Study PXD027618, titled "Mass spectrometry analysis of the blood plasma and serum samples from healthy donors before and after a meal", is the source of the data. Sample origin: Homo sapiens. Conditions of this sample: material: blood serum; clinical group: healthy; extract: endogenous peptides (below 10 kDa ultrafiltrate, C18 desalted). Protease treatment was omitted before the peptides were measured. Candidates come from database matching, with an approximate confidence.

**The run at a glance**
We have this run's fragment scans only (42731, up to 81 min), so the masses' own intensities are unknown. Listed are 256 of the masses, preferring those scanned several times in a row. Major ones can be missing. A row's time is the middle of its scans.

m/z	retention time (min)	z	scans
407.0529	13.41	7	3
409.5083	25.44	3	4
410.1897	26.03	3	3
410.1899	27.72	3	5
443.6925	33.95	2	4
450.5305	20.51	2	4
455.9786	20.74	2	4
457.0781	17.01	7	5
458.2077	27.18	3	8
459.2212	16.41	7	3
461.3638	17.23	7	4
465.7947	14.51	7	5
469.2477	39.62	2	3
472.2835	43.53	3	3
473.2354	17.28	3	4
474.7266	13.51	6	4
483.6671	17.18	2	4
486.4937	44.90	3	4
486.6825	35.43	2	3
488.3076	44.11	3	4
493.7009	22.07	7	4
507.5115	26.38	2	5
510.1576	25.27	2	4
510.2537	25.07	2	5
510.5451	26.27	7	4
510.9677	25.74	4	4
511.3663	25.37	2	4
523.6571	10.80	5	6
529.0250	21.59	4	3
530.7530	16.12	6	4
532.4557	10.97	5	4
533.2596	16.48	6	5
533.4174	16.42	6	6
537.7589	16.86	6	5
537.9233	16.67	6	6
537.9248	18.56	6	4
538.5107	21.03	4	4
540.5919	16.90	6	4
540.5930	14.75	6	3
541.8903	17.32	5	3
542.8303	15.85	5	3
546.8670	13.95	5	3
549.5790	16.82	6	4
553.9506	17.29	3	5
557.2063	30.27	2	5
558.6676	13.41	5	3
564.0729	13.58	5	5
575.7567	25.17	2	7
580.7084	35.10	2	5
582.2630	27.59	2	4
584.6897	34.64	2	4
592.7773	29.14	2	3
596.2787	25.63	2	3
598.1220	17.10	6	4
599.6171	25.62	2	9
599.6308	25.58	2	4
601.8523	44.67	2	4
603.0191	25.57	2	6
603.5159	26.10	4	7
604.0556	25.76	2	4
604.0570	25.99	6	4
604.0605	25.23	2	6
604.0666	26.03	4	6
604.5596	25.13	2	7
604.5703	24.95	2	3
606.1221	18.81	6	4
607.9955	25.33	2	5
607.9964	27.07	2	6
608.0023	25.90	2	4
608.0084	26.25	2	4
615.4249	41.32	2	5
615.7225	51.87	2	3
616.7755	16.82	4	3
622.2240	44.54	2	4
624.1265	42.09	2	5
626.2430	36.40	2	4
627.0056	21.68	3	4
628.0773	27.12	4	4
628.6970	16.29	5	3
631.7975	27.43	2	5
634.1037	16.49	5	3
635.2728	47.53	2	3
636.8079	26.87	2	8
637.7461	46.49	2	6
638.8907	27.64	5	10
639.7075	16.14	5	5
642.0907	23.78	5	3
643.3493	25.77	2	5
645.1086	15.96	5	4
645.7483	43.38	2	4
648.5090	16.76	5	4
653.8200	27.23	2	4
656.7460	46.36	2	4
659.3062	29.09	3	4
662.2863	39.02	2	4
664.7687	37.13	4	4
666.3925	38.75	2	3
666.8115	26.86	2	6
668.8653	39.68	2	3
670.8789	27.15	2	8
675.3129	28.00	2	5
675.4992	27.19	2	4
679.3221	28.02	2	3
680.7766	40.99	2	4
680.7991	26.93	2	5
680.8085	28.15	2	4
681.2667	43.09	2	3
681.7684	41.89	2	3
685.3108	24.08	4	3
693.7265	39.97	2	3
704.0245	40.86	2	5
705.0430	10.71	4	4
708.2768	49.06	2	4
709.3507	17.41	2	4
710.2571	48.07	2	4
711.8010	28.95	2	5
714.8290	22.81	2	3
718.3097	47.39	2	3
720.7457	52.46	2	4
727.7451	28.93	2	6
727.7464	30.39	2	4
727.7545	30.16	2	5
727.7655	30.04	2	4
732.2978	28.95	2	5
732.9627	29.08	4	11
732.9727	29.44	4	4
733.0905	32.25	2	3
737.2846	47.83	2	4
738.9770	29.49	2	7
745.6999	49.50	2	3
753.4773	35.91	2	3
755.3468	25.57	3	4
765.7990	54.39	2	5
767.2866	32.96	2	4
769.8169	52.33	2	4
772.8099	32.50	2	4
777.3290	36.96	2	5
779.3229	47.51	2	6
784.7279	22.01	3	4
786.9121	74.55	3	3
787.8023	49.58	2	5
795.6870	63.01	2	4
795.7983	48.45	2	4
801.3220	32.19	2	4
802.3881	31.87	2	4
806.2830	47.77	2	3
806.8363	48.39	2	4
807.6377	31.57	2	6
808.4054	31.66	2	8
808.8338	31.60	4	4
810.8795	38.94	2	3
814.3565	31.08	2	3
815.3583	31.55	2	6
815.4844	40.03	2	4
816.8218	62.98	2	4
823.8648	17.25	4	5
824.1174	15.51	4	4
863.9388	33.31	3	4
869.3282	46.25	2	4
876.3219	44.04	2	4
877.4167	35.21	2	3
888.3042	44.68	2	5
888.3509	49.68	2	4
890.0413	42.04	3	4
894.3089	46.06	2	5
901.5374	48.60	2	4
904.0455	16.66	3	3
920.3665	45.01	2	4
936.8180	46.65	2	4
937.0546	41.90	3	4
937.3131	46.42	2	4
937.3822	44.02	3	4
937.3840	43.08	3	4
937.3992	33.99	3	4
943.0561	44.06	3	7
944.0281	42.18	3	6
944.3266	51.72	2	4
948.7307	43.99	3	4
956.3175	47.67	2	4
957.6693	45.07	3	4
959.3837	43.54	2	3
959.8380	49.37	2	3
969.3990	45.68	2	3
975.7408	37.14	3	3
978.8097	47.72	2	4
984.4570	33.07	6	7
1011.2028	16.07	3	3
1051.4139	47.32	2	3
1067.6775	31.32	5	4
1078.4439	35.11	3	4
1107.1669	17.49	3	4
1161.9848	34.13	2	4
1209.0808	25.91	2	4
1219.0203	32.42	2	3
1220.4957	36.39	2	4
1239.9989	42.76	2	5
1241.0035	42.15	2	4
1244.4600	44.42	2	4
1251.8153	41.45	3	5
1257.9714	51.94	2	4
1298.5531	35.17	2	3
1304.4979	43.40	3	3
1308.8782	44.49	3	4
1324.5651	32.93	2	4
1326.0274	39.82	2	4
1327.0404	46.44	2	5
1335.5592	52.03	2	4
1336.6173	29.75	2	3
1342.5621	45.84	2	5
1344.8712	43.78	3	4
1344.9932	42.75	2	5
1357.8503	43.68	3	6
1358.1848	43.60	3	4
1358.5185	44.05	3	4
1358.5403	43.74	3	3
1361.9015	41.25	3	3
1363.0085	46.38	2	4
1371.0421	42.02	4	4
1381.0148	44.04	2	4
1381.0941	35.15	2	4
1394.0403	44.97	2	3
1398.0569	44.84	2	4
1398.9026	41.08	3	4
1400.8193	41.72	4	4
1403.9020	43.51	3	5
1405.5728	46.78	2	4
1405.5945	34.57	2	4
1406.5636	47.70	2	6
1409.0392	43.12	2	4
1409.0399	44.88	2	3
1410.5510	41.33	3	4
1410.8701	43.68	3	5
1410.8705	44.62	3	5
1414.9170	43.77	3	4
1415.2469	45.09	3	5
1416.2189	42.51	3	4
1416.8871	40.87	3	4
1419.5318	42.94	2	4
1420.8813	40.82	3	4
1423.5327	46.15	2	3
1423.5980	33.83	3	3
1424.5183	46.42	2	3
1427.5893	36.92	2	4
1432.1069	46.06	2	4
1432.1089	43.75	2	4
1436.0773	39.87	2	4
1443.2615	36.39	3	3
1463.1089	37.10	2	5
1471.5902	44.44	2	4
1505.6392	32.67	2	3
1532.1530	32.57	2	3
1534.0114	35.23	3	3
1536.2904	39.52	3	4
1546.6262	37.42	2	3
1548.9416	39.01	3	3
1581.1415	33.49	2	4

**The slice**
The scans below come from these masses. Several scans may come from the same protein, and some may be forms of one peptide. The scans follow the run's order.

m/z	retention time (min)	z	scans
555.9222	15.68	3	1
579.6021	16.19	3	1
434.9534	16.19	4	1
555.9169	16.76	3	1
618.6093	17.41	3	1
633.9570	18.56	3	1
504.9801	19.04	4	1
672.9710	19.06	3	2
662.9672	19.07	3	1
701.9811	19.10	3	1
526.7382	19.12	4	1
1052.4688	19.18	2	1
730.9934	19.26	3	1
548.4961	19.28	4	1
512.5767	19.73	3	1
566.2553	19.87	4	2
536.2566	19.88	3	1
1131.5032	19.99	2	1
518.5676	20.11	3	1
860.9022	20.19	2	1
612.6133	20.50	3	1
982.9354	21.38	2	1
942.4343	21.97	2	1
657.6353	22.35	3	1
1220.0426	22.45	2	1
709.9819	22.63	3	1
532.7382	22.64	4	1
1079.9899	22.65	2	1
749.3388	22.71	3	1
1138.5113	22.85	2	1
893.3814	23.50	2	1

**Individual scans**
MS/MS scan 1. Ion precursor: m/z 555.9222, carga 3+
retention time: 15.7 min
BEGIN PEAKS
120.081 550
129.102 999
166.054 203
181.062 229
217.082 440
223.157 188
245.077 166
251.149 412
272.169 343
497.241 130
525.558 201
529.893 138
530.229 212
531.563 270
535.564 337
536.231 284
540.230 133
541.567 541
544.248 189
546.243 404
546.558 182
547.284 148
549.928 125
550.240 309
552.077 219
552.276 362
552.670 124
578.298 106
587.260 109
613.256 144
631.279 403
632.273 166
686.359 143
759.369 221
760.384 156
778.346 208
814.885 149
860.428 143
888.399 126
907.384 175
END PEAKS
Interpreted peaks:
120.081,immonium F
166.054,y1
530.229,b5
544.248,y4
549.928,prec-H2O^3
550.240,prec-NH3^3
631.279,b6
759.369,y6
778.346,b7
888.399,y7
907.384,b8
Suggested sequence: NRGDSTFESKSYKM[+15.9949] - strong, 90%

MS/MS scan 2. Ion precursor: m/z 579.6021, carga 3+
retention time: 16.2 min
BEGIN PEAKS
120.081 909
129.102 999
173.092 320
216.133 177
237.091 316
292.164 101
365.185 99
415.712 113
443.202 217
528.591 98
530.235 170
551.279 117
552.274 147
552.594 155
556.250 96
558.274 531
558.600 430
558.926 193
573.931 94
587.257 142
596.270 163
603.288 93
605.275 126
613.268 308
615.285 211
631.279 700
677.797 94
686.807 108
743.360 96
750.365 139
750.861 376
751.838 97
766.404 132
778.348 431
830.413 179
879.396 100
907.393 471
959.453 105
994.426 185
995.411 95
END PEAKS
Against scan 1, this peptide measures about 71.04 Da heavier. The peaks in common include scan 1's b5, b6, b7 and b8. Moved by the same mass: scan 1's y1 to 237.091 (y2 here), y4 to 615.285 (y5 here), y6 to 830.413 (y7 here), y7 to 959.453 (y8 here).
Interpreted peaks:
120.081,immonium F
173.092,y2-CH4SO
216.133,internal SK
237.091,y2
292.164,internal YK
365.185,y3
415.712,y7^2
443.202,b4
530.235,b5
558.274,prec-CH4SO^3
573.931,prec-NH3^3
596.270,b11-H2O^2
603.288,a6
605.275,b11^2
613.268,b6-H2O
615.285,y5
631.279,b6
677.797,b12-H2O^2
686.807,b12^2
750.861,b13^2
778.348,b7
830.413,y7
879.396,a8
907.393,b8
959.453,y8
994.426,b9
Suggested sequence: NRGDSTFESKSYKM[+15.9949]A - very strong, 99%

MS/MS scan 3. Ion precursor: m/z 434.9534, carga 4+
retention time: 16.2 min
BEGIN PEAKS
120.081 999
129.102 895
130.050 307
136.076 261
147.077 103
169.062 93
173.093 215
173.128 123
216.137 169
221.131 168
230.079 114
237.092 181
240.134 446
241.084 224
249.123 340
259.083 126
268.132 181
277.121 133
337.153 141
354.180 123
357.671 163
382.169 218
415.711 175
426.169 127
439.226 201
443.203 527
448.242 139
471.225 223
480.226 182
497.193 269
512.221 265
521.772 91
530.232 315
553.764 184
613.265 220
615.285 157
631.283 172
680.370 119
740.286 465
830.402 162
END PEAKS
The same neutral mass as scan 2, in a different charge state and at about the same time. Shared peaks include scan 2's b4, b5, b6, y2, y5, y7 and y7^2.
Interpreted peaks:
120.081,immonium F
136.076,immonium Y
173.093,y2-CH4SO
216.137,internal SK
221.131,internal TF-CO
237.092,y2
249.123,internal TF
277.121,internal FE
415.711,y7^2
426.169,b4-NH3
443.203,b4
471.225,y8-H2O^2
480.226,y8^2
512.221,b5-H2O
530.232,b5
553.764,y9^2
613.265,b6-H2O
615.285,y5
631.283,b6
830.402,y7
Suggested sequence: NRGDSTFESKSYKM[+15.9949]A - very strong, 99%

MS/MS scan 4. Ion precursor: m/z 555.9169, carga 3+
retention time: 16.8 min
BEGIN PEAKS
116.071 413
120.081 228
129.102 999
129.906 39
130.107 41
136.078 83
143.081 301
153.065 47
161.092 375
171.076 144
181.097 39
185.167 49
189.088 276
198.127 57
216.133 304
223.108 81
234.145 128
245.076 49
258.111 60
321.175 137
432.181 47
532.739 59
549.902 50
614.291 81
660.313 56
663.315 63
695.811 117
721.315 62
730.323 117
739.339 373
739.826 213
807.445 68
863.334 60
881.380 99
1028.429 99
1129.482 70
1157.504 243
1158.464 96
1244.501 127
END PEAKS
Interpreted peaks:
120.081,immonium F
136.078,immonium Y
161.092,y3^2
171.076,b2-H2O
189.088,b2
216.133,y2-H2O
234.145,y2
258.111,b3-H2O
321.175,y3
432.181,b8-H2O^2
549.902,prec-H2O^3
614.291,y11^2
695.811,y12^2
730.323,y13-H2O^2
739.339,y13^2
881.380,b8
Suggested sequence: STSYNRGDSTFESKS - strong, 90%

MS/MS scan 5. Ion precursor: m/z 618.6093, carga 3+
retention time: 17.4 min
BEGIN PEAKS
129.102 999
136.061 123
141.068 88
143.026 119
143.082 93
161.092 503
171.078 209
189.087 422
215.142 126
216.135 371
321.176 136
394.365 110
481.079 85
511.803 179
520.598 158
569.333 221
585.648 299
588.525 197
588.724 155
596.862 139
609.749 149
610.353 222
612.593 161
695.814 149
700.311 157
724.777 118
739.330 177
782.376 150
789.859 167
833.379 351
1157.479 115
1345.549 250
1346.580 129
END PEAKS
Against scan 4, the neutral mass is about 188.08 Da heavier. Recurring here: that scan's y3, y3^2, y12^2 and y13^2.
Interpreted peaks:
161.092,y3^2
171.078,b2-H2O
189.087,b2
216.135,y2-H2O
321.176,y3
695.814,y12^2
739.330,y13^2
789.859,y14^2
833.379,y15^2
Suggested sequence: TSSTSYNRGDSTFESKS - strong, 90%

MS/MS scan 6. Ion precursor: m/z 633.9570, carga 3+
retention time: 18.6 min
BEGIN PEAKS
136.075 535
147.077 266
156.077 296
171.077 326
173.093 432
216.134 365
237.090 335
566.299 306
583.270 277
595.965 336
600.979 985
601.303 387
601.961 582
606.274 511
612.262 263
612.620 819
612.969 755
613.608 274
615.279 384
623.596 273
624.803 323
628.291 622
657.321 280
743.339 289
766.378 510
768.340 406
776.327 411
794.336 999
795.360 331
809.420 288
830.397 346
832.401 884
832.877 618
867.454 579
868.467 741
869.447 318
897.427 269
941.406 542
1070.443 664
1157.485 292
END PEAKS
Against scan 3, this peptide measures about 163.06 Da heavier. Shared peaks include scan 3's y2, y5 and y7. Shifted by that mass: that scan's b4 to 606.274 (b5 here), b6 to 794.336 (b7 here).
Interpreted peaks:
136.075,immonium Y
173.093,y2-CH4SO
237.090,y2
606.274,b5
612.620,prec-CH4SO^3
615.279,y5
628.291,prec-NH3^3
768.340,b13^2
776.327,b7-H2O
794.336,b7
830.397,y7
832.401,b14^2
941.406,b8
1070.443,b9
1157.485,b10
Suggested sequence: YNRGDSTFESKSYKM[+15.9949]A - very strong, 99%

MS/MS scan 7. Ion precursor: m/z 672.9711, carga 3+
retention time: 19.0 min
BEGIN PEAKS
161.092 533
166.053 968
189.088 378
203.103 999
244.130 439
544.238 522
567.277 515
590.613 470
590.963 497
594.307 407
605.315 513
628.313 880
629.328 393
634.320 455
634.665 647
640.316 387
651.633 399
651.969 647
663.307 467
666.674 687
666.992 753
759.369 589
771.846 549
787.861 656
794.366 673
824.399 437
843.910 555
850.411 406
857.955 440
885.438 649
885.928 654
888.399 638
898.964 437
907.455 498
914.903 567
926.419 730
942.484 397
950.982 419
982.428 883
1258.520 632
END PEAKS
Against scan 1, the neutral mass is about 351.15 Da heavier. Shared peaks include that scan's y1, y4, y6 and y7. Moved by the same mass: that scan's b6 to 982.428 (b9 here), b8 to 1258.520 (b11 here).
Interpreted peaks:
161.092,a2
166.053,y1
189.088,b2
544.238,y4
651.633,prec-CH4SO^3
651.969,prec-CH4SO^3 13C
759.369,y6
771.846,b14-H2O^2
888.399,y7
914.903,y15^2
926.419,b16^2
982.428,b9
1258.520,b11
Suggested sequence: TSYNRGDSTFESKSYKM[+15.9949] - strong, 90%

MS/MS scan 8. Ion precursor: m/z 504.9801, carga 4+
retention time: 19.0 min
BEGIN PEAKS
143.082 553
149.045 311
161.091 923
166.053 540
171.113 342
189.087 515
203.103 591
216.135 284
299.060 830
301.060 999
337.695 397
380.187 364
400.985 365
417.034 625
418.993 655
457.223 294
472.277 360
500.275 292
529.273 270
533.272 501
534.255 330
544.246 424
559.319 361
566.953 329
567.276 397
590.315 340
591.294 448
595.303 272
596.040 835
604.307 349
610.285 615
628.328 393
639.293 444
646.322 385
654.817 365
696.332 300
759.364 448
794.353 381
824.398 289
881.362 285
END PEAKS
Same neutral mass as scan 7, at another charge and at about the same time. Shared peaks include that scan's b2, y1, y4 and y6.
Interpreted peaks:
161.091,a2
166.053,y1
189.087,b2
380.187,y6^2
544.246,y4
610.285,y15^3
639.293,y16^3
759.364,y6
794.353,b7
881.362,b8
Suggested sequence: TSYNRGDSTFESKSYKM[+15.9949] - strong, 90%

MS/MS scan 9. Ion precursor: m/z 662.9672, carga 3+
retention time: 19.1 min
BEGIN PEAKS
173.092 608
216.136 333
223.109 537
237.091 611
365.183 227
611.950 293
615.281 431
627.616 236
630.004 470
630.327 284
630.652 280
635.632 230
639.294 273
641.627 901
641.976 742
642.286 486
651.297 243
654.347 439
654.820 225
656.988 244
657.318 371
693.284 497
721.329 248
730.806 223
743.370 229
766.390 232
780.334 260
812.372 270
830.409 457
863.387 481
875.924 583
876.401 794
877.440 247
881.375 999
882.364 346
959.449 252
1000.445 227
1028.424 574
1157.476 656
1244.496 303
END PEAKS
Compared with scan 6, this peptide measures about 87.03 Da heavier. Recurring here: scan 6's y2, y5 and y7. Shifted by that mass: scan 6's b7 to 881.375 (b8 here), b8 to 1028.424 (b9 here), b9 to 1157.476 (b10 here), b10 to 1244.496 (b11 here).
Interpreted peaks:
173.092,y2-CH4SO
216.136,internal SK
223.109,a2
237.091,y2
365.183,y3
615.281,y5
639.294,y11-NH3^2
641.627,prec-CH4SO^3
693.284,b6
721.329,b13-H2O^2
743.370,y6
780.334,b7
830.409,y7
881.375,b8
959.449,y8
1000.445,a9
1028.424,b9
1157.476,b10
1244.496,b11
Suggested sequence: SYNRGDSTFESKSYKM[+15.9949]A - very strong, 99%

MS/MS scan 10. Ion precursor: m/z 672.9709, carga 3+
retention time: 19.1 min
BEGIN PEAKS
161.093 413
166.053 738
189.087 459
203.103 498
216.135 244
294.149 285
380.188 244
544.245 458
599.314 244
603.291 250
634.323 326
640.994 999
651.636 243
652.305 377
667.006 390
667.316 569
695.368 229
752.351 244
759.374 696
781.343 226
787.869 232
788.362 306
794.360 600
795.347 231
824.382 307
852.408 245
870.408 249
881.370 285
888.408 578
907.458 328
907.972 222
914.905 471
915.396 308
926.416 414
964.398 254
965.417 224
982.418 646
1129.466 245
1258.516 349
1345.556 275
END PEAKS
Same neutral mass as scan 8, in a different charge state and at about the same time. Shared peaks include that scan's b2, b8, y1, y4, y6 and y6^2.
Interpreted peaks:
161.093,a2
166.053,y1
189.087,b2
216.135,internal SK
294.149,y2
380.188,y6^2
544.245,y4
651.636,prec-CH4SO^3
695.368,y6-CH4SO
759.374,y6
824.382,y14-H2O^2
870.408,y7-H2O
881.370,b8
888.408,y7
914.905,y15^2
926.416,b16^2
964.398,b9-H2O
982.418,b9
1258.516,b11
1345.556,b12
Suggested sequence: TSYNRGDSTFESKSYKM[+15.9949] - very strong, 99%

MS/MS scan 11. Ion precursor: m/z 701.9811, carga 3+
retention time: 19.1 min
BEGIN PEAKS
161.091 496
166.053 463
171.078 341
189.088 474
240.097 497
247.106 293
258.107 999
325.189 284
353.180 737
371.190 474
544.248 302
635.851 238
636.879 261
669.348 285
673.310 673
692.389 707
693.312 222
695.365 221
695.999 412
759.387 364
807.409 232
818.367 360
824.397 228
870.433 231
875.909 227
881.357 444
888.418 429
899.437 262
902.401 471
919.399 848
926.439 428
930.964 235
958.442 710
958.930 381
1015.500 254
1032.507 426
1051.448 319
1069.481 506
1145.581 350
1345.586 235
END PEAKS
Relative to scan 7, the neutral mass is about 87.03 Da heavier. Recurring here: scan 7's y1, y4, y6 and y7. Moved by the same mass: scan 7's b9 to 1069.481 (b10 here).
Interpreted peaks:
161.091,a2
166.053,y1
171.078,b2-H2O
189.088,b2
258.107,b3-H2O
371.190,y6-H2O^2
544.248,y4
759.387,y6
824.397,y14-H2O^2
888.418,y7
926.439,y16-CH4SO^2
958.442,y16^2
1051.448,b10-H2O
1069.481,b10
1345.586,b12
Suggested sequence: STSYNRGDSTFESKSYKM[+15.9949] - strong, 90%

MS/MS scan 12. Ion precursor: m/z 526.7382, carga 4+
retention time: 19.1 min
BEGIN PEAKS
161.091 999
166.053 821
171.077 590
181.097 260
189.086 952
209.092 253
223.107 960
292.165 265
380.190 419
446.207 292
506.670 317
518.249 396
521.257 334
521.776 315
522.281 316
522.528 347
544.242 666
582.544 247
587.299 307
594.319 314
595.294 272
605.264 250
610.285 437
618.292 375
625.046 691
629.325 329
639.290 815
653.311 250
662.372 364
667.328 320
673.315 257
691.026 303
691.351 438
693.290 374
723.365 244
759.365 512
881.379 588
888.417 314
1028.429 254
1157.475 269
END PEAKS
The same neutral mass as scan 11, at another charge and at about the same time. Shared peaks include scan 11's b2, y1, y4 and y7.
Interpreted peaks:
161.091,a2
166.053,y1
171.077,b2-H2O
189.086,b2
292.165,internal YK
380.190,y6^2
518.249,y8^2
544.242,y4
610.285,y15^3
639.290,y16^3
759.365,y6
881.379,b8
888.417,y7
Suggested sequence: STSYNRGDSTFESKSYKM[+15.9949] - strong, 90%

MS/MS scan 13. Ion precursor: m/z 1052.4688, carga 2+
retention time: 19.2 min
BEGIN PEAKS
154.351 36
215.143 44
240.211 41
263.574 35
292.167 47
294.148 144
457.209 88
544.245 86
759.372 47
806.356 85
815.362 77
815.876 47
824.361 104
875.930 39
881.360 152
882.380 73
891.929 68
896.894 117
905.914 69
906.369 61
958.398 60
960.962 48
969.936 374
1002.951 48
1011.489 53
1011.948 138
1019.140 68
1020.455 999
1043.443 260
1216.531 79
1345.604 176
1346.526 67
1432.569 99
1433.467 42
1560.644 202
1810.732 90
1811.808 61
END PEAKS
Same neutral mass as scan 12, in a different charge state and at about the same time. Shared peaks include that scan's b8, y4 and y6.
Interpreted peaks:
292.167,internal YK
294.148,y2
457.209,y3
544.245,y4
759.372,y6
815.362,b15-H2O^2
824.361,b15^2
881.360,b8
896.894,b16-H2O^2
905.914,b16^2
969.936,b17^2
1043.443,prec-H2O^2
1216.531,b11
1432.569,b13
1811.808,y15-NH3
Suggested sequence: STSYNRGDSTFESKSYKM[+15.9949] - strong, 90%

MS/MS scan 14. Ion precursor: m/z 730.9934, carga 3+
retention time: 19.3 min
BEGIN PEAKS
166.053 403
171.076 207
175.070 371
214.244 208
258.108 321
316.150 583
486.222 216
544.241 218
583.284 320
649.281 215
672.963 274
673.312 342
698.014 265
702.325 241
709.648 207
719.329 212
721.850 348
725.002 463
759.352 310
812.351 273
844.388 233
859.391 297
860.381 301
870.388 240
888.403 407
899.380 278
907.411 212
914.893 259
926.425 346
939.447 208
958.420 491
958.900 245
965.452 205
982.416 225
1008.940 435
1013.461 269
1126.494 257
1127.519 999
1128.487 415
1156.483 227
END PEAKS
Relative to scan 12, this peptide measures about 87.03 Da heavier. The peaks in common include that scan's y1, y4, y6 and y7.
Interpreted peaks:
166.053,y1
175.070,b2
258.108,b3-H2O
544.241,y4
672.963,y17^3
725.002,prec-H2O^3
759.352,y6
870.388,y7-H2O
888.403,y7
914.893,y15^2
926.425,y16-CH4SO^2
958.420,y16^2
1008.940,y17^2
1013.461,b18^2
1128.487,a11
1156.483,b11
Suggested sequence: SSTSYNRGDSTFESKSYKM[+15.9949] - strong, 90%

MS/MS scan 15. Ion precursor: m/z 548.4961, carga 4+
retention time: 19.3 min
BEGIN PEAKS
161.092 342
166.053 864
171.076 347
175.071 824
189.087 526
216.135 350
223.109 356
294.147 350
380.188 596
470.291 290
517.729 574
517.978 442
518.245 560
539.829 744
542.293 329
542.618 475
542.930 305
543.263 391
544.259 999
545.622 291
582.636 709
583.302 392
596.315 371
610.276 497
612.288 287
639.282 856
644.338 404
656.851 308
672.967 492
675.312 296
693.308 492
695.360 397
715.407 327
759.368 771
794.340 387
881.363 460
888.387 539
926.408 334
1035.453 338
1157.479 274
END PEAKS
The same neutral mass as scan 14, at another charge and at about the same time. Recurring here: that scan's b2, y1, y6 and y17^3.
Interpreted peaks:
166.053,y1
175.071,b2
294.147,y2
380.188,y6^2
518.245,y8^2
610.276,y15^3
612.288,y10^2
639.282,y16^3
672.967,y17^3
759.368,y6
Suggested sequence: SSTSYNRGDSTFESKSYKM[+15.9949] - strong, 90%

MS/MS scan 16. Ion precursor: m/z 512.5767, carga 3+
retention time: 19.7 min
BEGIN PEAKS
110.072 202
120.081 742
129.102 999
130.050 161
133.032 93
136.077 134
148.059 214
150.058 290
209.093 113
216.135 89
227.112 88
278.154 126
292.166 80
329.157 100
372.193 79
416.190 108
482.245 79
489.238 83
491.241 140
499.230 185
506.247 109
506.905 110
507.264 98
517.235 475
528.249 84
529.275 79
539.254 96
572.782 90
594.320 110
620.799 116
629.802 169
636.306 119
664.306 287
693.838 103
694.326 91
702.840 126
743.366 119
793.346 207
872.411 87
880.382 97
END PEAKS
Interpreted peaks:
120.081,immonium F
136.077,immonium Y
150.058,y1
216.135,internal SK
278.154,y2
292.166,internal YK
329.157,b3
372.193,y6^2
416.190,b4
489.238,a5
499.230,b5-H2O
506.905,prec-NH3^3
517.235,b5
528.249,y4
539.254,b10-H2O^2
636.306,a6
664.306,b6
693.838,b12^2
743.366,y6
793.346,b7
872.411,y7
880.382,b8
Suggested sequence: RGDSTFESKSYKM - very strong, 99%

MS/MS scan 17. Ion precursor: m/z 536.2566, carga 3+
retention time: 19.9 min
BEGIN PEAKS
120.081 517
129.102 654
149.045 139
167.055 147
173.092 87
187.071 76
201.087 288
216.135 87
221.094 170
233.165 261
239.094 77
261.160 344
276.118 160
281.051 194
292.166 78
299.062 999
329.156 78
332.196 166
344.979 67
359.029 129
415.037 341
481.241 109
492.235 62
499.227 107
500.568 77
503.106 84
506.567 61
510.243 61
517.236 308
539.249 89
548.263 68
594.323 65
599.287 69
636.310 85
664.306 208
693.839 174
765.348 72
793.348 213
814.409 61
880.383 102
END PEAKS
Against scan 16, this peptide measures about 71.04 Da heavier. Shared peaks include scan 16's b3, b5, b6, b7, b8 and b12^2. Shifted by that mass: that scan's y1 to 221.094 (y2 here), y4 to 599.287 (y5 here), y6 to 814.409 (y7 here).
Interpreted peaks:
120.081,immonium F
221.094,y2
329.156,b3
499.227,b5-H2O
517.236,b5
539.249,b10-H2O^2
548.263,b10^2
599.287,y5
636.310,a6
664.306,b6
693.839,b12^2
793.348,b7
814.409,y7
880.383,b8
Suggested sequence: RGDSTFESKSYKMA - very strong, 99%

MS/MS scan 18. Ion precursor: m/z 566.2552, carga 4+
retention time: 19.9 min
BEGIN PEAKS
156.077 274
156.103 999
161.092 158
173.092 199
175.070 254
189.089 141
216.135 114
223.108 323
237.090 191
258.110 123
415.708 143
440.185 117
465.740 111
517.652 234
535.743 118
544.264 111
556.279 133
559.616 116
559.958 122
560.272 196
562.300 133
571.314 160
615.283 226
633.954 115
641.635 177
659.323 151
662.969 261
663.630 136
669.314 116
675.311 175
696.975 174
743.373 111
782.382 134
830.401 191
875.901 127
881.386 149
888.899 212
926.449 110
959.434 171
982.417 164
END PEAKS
Compared with scan 14, this peptide measures about 71.03 Da heavier. Recurring here: scan 14's b2. Moved by the same mass: scan 14's y1 to 237.090 (y2 here), y4 to 615.283 (y5 here), y6 to 830.401 (y7 here), y7 to 959.434 (y8 here).
Interpreted peaks:
173.092,y2-CH4SO
175.070,b2
237.090,y2
258.110,b3-H2O
415.708,y7^2
615.283,y5
633.954,y16^3
662.969,y17^3
743.373,y6
830.401,y7
959.434,y8
Suggested sequence: SSTSYNRGDSTFESKSYKM[+15.9949]A - strong, 90%

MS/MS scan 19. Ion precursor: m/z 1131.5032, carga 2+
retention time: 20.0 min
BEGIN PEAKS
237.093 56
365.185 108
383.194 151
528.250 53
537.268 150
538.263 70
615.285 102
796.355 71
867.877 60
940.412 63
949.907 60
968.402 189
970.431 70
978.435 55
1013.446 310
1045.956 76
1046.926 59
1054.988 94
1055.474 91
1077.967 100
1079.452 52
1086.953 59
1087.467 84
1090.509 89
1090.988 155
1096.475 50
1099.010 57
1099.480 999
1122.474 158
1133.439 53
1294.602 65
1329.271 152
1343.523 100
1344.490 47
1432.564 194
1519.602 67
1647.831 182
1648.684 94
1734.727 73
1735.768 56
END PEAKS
Relative to scan 14, the neutral mass is about 71.03 Da heavier. Recurring here: scan 14's b18^2. Moved by the same mass: scan 14's y1 to 237.093 (y2 here), y4 to 615.285 (y5 here).
Interpreted peaks:
237.093,y2
365.185,y3
528.250,y4
615.285,y5
796.355,b7
867.877,b16^2
940.412,b17-H2O^2
968.402,b9
1013.446,b18^2
1077.967,b19-H2O^2
1294.602,y11
1519.602,b14
1734.727,b16
Suggested sequence: SSTSYNRGDSTFESKSYKM[+15.9949]A - strong, 90%

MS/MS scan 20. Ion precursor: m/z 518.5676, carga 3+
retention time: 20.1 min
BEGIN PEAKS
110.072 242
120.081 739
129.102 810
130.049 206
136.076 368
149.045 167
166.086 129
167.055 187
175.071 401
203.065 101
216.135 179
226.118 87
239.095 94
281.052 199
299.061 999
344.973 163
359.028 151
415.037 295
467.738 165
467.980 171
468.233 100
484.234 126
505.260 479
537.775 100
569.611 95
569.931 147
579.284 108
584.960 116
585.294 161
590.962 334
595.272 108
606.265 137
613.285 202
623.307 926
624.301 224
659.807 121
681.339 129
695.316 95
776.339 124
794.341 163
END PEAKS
Compared with scan 6, this peptide measures about 346.17 Da lighter. Shared peaks include that scan's b5 and b7. Moved by the same mass: that scan's y7 to 484.234 (y4 here).
Interpreted peaks:
120.081,immonium F
136.076,immonium Y
484.234,y4
595.272,y5-H2O
606.265,b5
613.285,y5
776.339,b7-H2O
794.341,b7
Suggested sequence: YNRGDSTFESKSY - strong, 90%

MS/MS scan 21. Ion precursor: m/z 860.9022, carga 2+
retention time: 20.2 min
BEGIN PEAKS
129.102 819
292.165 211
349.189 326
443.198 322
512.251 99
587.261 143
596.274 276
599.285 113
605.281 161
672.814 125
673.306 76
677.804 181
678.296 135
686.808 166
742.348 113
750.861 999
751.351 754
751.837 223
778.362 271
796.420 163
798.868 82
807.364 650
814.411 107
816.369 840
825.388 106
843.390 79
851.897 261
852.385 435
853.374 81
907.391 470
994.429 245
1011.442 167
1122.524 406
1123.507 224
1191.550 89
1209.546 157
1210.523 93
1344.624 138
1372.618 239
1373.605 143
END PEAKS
Compared with scan 2, the neutral mass is about 15.99 Da lighter. Shared peaks include that scan's b4, b7, b8, b9, b11^2, b12^2 and b13^2. Shifted by that mass: scan 2's y3 to 349.189, y5 to 599.285, y7 to 814.411.
Interpreted peaks:
292.165,internal YK
349.189,y3
443.198,b4
512.251,y4
596.274,b11-H2O^2
599.285,y5
605.281,b11^2
677.804,b12-H2O^2
678.296,b12-NH3^2
686.808,b12^2
742.348,b13-NH3^2
750.861,b13^2
778.362,b7
807.364,b14-H2O^2
814.411,y7
816.369,b14^2
851.897,prec-H2O^2
852.385,prec-NH3^2
907.391,b8
994.429,b9
1122.524,b10
1191.550,y10
1209.546,b11
1344.624,a12
1372.618,b12
Suggested sequence: NRGDSTFESKSYKMA - very strong, 99%

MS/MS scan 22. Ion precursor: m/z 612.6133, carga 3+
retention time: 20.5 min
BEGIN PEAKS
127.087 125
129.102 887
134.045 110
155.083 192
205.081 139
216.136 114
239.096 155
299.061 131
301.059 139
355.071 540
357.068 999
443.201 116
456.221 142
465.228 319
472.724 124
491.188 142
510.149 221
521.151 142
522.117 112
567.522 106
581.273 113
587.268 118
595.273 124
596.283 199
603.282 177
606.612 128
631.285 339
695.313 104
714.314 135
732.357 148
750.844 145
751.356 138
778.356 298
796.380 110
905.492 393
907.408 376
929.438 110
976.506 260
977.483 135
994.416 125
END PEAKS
Against scan 21, this peptide measures about 115.03 Da heavier. The peaks in common include that scan's b4, b7, b8, b9 and b13^2. Moved by the same mass: scan 21's y5 to 714.314 (y6 here), y7 to 929.438 (y8 here).
Interpreted peaks:
134.045,y1
205.081,y2
443.201,b4
456.221,y8-H2O^2
465.228,y8^2
596.283,b11-H2O^2
603.282,y10^2
606.612,prec-H2O^3
631.285,b6
714.314,y6
750.844,b13^2
778.356,b7
907.408,b8
929.438,y8
994.416,b9
Suggested sequence: NRGDSTFESKSYKMAD - very strong, 99%

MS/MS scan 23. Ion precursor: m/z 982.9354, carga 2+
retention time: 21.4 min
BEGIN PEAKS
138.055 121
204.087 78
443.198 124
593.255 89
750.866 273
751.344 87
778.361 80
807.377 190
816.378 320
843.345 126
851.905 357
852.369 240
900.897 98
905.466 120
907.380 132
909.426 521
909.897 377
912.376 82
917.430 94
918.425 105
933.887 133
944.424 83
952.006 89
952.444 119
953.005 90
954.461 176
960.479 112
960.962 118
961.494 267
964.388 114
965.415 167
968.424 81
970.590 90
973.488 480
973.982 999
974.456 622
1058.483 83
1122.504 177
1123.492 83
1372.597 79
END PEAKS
Compared with scan 22, this peptide measures about 129.04 Da heavier. Shared peaks include scan 22's b4 and b7. Shifted by that mass: that scan's y6 to 843.345 (y7 here), y8 to 1058.483 (y9 here).
Interpreted peaks:
443.198,b4
593.255,y5
750.866,b13^2
778.361,b7
807.377,b14-H2O^2
816.378,b14^2
843.345,y7
851.905,b15^2
900.897,b16-NH3^2
907.380,b8
909.426,b16^2
1058.483,y9
1122.504,b10
1372.597,b12
Suggested sequence: NRGDSTFESKSYKMADE - very strong, 99%

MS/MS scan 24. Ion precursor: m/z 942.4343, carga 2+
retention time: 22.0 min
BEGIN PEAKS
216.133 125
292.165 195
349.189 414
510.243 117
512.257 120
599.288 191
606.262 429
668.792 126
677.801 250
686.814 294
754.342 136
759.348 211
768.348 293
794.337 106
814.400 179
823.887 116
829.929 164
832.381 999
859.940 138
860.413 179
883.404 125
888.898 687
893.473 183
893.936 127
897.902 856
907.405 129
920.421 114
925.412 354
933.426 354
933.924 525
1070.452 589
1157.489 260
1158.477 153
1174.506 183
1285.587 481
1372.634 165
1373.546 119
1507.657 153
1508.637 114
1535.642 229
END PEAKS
Against scan 6, this peptide measures about 16.00 Da lighter. Shared peaks include that scan's b5, b7, b9, b10 and b13^2. Moved by the same mass: that scan's y5 to 599.288, y7 to 814.400.
Interpreted peaks:
216.133,internal SK
292.165,internal YK
349.189,y3
512.257,y4
599.288,y5
606.262,b5
677.801,b12-H2O^2
686.814,b12^2
759.348,b13-H2O^2
768.348,b13^2
794.337,b7
814.400,y7
823.887,b14-NH3^2
832.381,b14^2
888.898,b15-H2O^2
897.902,b15^2
933.426,prec-H2O^2
933.924,prec-NH3^2
1070.452,b9
1157.489,b10
1285.587,b11
1372.634,b12
Suggested sequence: YNRGDSTFESKSYKMA - very strong, 99%

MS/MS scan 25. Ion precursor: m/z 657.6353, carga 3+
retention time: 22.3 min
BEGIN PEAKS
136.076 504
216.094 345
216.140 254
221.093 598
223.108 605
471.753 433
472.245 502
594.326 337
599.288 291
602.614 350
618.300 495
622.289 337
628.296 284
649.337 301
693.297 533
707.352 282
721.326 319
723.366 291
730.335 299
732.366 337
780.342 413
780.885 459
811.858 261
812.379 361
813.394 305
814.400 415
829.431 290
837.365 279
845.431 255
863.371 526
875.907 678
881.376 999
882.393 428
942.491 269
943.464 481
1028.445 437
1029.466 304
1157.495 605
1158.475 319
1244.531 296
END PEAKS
Compared with scan 9, the neutral mass is about 16.00 Da lighter. Shared peaks include scan 9's b6, b7, b8, b9 and b10. Shifted by that mass: that scan's y2 to 221.093, y5 to 599.288, y7 to 814.400, y8 to 943.464.
Interpreted peaks:
136.076,immonium Y
221.093,y2
223.108,a2
599.288,y5
693.297,b6
721.326,b13-H2O^2
730.335,b13^2
780.342,b7
811.858,b14^2
814.400,y7
863.371,b8-H2O
875.907,b15^2
881.376,b8
943.464,y8
1028.445,b9
1157.495,b10
1244.531,b11
Suggested sequence: SYNRGDSTFESKSYKMA - very strong, 99%

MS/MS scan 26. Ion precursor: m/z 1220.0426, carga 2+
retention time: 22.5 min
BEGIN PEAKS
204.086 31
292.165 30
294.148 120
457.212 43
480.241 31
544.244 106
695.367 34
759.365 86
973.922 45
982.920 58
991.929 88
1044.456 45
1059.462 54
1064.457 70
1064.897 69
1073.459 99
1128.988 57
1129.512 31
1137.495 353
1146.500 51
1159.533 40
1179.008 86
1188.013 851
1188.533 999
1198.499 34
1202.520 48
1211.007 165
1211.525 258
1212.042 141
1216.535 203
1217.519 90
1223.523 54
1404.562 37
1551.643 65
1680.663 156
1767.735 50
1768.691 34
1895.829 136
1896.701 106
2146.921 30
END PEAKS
Compared with scan 12, the neutral mass is about 335.15 Da heavier. Recurring here: scan 12's y4 and y6. Shifted by that mass: scan 12's b8 to 1216.535 (b11 here).
Interpreted peaks:
294.148,y2
457.212,y3
480.241,y4-CH4SO
544.244,y4
695.367,y6-CH4SO
759.365,y6
982.920,b18-H2O^2
991.929,b18^2
1044.456,b9
1064.457,b19-H2O^2
1073.459,b19^2
1128.988,b20-NH3^2
1137.495,y20-H2O^2
1146.500,y20^2
1198.499,b11-H2O
1211.007,prec-H2O^2
1211.525,prec-NH3^2
1216.535,b11
1551.643,b14
1767.735,b16
1895.829,b17
Suggested sequence: FTSSTSYNRGDSTFESKSYKM[+15.9949] - strong, 90%

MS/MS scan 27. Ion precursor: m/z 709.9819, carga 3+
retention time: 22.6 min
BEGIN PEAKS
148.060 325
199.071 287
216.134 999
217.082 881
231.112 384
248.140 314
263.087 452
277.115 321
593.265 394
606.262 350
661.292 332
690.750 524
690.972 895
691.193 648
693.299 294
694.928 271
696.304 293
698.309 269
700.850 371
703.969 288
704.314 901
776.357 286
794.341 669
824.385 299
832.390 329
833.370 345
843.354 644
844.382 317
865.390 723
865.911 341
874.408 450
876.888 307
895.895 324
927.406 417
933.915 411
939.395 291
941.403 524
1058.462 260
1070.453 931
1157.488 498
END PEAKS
Against scan 23, the neutral mass is about 163.07 Da heavier. The peaks in common include that scan's y5 and y7. Moved by the same mass, divided by the ion's charge: that scan's b4 to 606.262 (b5 here), b8 to 1070.453 (b9 here), b13^2 to 832.390 (b14^2 here).
Interpreted peaks:
148.060,y1
263.087,y2
593.265,y5
606.262,b5
693.299,b6
703.969,prec-H2O^3
704.314,prec-NH3^3
794.341,b7
832.390,b14^2
843.354,y7
941.403,b8
1070.453,b9
1157.488,b10
Suggested sequence: YNRGDSTFESKSYKMADE - very strong, 99%

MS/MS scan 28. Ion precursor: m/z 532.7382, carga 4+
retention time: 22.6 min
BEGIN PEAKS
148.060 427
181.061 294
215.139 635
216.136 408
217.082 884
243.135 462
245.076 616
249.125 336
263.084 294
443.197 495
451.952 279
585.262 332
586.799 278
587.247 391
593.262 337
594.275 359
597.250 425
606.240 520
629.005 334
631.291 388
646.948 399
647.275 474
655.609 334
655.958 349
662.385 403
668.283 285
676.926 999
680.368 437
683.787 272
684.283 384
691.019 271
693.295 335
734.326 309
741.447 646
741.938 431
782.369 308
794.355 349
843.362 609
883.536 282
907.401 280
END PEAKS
The same neutral mass as scan 27, in a different charge state and at about the same time. The peaks in common include that scan's b6, b7, y1, y2, y5 and y7.
Interpreted peaks:
148.060,y1
245.076,y2-H2O
263.084,y2
585.262,y10-H2O^2
593.262,y5
594.275,y10^2
693.295,b6
794.355,b7
843.362,y7
Suggested sequence: YNRGDSTFESKSYKMADE - strong, 90%

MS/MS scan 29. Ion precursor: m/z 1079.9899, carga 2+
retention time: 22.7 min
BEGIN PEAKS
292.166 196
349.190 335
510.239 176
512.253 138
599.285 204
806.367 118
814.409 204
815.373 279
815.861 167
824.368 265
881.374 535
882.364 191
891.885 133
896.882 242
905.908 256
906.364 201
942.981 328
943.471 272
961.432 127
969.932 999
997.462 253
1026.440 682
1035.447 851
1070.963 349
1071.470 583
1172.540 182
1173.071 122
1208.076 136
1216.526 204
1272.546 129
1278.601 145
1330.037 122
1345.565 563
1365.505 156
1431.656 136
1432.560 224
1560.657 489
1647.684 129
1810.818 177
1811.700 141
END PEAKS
Against scan 25, the neutral mass is about 188.08 Da heavier. The peaks in common include that scan's y5, y7 and y8. Shifted by that mass, divided by the ion's charge: that scan's b6 to 881.374 (b8 here), b9 to 1216.526 (b11 here), b10 to 1345.565 (b12 here), b13^2 to 824.368 (b15^2 here), b14^2 to 905.908 (b16^2 here).
Interpreted peaks:
292.166,internal YK
349.190,y3
510.239,internal SYKM
512.253,y4
599.285,y5
814.409,y7
815.373,b15-H2O^2
815.861,b15-NH3^2
824.368,b15^2
881.374,b8
896.882,b16-H2O^2
905.908,b16^2
943.471,y8
961.432,b17-NH3^2
969.932,b17^2
1026.440,b18-H2O^2
1035.447,b18^2
1070.963,prec-H2O^2
1071.470,prec-NH3^2
1216.526,b11
1278.601,y11
1345.565,b12
1810.818,b16
Suggested sequence: STSYNRGDSTFESKSYKMA - strong, 90%

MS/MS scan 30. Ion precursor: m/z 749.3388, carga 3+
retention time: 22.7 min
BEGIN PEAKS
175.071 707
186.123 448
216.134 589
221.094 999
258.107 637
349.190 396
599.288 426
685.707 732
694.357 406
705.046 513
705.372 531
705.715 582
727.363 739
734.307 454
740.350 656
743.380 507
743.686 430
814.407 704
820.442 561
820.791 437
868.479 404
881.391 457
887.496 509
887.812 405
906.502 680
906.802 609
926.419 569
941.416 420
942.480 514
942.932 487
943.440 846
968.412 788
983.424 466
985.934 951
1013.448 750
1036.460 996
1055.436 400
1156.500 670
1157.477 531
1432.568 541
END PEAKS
Against scan 18, the neutral mass is about 16.00 Da lighter. The peaks in common include scan 18's b2. Shifted by that mass: scan 18's y2 to 221.094, y5 to 599.288, y7 to 814.407, y8 to 943.440.
Interpreted peaks:
175.071,b2
216.134,internal SK
221.094,y2
258.107,b3-H2O
349.190,y3
599.288,y5
814.407,y7
926.419,y8-NH3
943.440,y8
968.412,b9
985.934,y17^2
1013.448,b18^2
1036.460,y18^2
1055.436,b10
1156.500,b11
Suggested sequence: SSTSYNRGDSTFESKSYKMA - very strong, 99%

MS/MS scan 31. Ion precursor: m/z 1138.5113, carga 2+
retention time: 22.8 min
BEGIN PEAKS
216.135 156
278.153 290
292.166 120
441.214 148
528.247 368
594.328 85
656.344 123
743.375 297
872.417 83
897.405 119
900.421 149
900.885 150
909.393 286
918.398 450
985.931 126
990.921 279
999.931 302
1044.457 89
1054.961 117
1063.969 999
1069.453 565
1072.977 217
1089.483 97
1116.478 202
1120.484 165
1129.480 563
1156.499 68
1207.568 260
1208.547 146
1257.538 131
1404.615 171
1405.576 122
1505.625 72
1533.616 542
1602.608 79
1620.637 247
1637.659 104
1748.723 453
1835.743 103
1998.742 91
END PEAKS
Against scan 16, the neutral mass is about 740.30 Da heavier. Shared peaks include scan 16's y2, y4, y6 and y7. Moved by the same mass: scan 16's b3 to 1069.453 (b10 here), b4 to 1156.499 (b11 here), b5 to 1257.538 (b12 here), b6 to 1404.615 (b13 here), b7 to 1533.616 (b14 here).
Interpreted peaks:
216.135,internal SK
278.153,y2
292.166,internal YK
441.214,y3
528.247,y4
656.344,y5
743.375,y6
872.417,y7
897.405,b8
909.393,b17-H2O^2
918.398,b17^2
990.921,b18-H2O^2
999.931,b18^2
1044.457,y18^2
1054.961,b19-H2O^2
1063.969,b19^2
1069.453,b10
1156.499,b11
1207.568,y10
1257.538,b12
1404.615,b13
1533.616,b14
Suggested sequence: TSSTSYNRGDSTFESKSYKM - very strong, 99%

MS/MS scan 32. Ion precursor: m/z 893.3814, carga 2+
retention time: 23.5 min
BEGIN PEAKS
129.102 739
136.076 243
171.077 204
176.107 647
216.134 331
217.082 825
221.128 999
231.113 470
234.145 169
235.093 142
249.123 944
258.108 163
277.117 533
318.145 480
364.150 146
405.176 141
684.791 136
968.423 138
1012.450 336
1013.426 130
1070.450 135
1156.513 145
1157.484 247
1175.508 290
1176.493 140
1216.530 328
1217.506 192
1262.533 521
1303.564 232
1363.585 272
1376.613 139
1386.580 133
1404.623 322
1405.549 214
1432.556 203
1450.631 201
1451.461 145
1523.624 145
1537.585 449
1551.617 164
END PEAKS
Interpreted peaks:
136.076,immonium Y
217.082,y2-H2O
221.128,a2
231.113,b2-H2O
235.093,y2
249.123,b2
318.145,b3-H2O
364.150,y3-H2O
405.176,b4-H2O
1012.450,y9
1157.484,y10-H2O
1175.508,y10
1216.530,b11
1262.533,y11
1303.564,b12
1363.585,y12
1376.613,a13
1386.580,b13-H2O
1404.623,b13
1450.631,y13
Suggested sequence: FTSSTSYNRGDSTFES - very strong, 99%

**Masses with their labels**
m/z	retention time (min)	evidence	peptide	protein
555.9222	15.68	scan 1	NRGDSTFESKSYKM[+15.9949]	FGA
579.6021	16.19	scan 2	NRGDSTFESKSYKM[+15.9949]A	FGA
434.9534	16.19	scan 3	NRGDSTFESKSYKM[+15.9949]A	FGA
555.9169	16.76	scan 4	STSYNRGDSTFESKS	FGA
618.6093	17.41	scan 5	TSSTSYNRGDSTFESKS	FGA
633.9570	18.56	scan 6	YNRGDSTFESKSYKM[+15.9949]A	FGA
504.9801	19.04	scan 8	TSYNRGDSTFESKSYKM[+15.9949]	FGA
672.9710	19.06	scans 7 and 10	TSYNRGDSTFESKSYKM[+15.9949]	FGA
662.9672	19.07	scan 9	SYNRGDSTFESKSYKM[+15.9949]A	FGA
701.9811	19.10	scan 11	STSYNRGDSTFESKSYKM[+15.9949]	FGA
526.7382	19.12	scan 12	STSYNRGDSTFESKSYKM[+15.9949]	FGA
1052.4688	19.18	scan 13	STSYNRGDSTFESKSYKM[+15.9949]	FGA
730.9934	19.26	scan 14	SSTSYNRGDSTFESKSYKM[+15.9949]	FGA
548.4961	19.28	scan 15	SSTSYNRGDSTFESKSYKM[+15.9949]	FGA
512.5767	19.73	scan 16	RGDSTFESKSYKM	FGA
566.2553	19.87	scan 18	SSTSYNRGDSTFESKSYKM[+15.9949]A	FGA
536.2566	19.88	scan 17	RGDSTFESKSYKMA	FGA
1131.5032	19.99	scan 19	SSTSYNRGDSTFESKSYKM[+15.9949]A	FGA
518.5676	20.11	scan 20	YNRGDSTFESKSY	FGA
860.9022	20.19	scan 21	NRGDSTFESKSYKMA	FGA
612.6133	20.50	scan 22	NRGDSTFESKSYKMAD	FGA
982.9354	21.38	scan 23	NRGDSTFESKSYKMADE	FGA
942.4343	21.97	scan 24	YNRGDSTFESKSYKMA	FGA
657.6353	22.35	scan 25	SYNRGDSTFESKSYKMA	FGA
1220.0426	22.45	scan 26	FTSSTSYNRGDSTFESKSYKM[+15.9949]	FGA
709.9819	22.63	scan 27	YNRGDSTFESKSYKMADE	FGA
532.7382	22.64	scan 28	YNRGDSTFESKSYKMADE	FGA
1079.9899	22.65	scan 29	STSYNRGDSTFESKSYKMA	FGA
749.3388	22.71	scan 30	SSTSYNRGDSTFESKSYKMA	FGA
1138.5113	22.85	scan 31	TSSTSYNRGDSTFESKSYKM	FGA
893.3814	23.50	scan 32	FTSSTSYNRGDSTFES	FGA

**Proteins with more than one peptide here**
- Scans 1, 2, 3, 4, 5, 6, 7, 8, 9, 10, 11, 12, 13, 14, 15, 16, 17, 18, 19, 20, 21, 22, 23, 24, 25, 26, 27, 28, 29, 30, 31 and 32: 20 peptides of Fibrinogen alpha chain (FGA, P02671). These scans cover residues 583-606 of its 866 residues.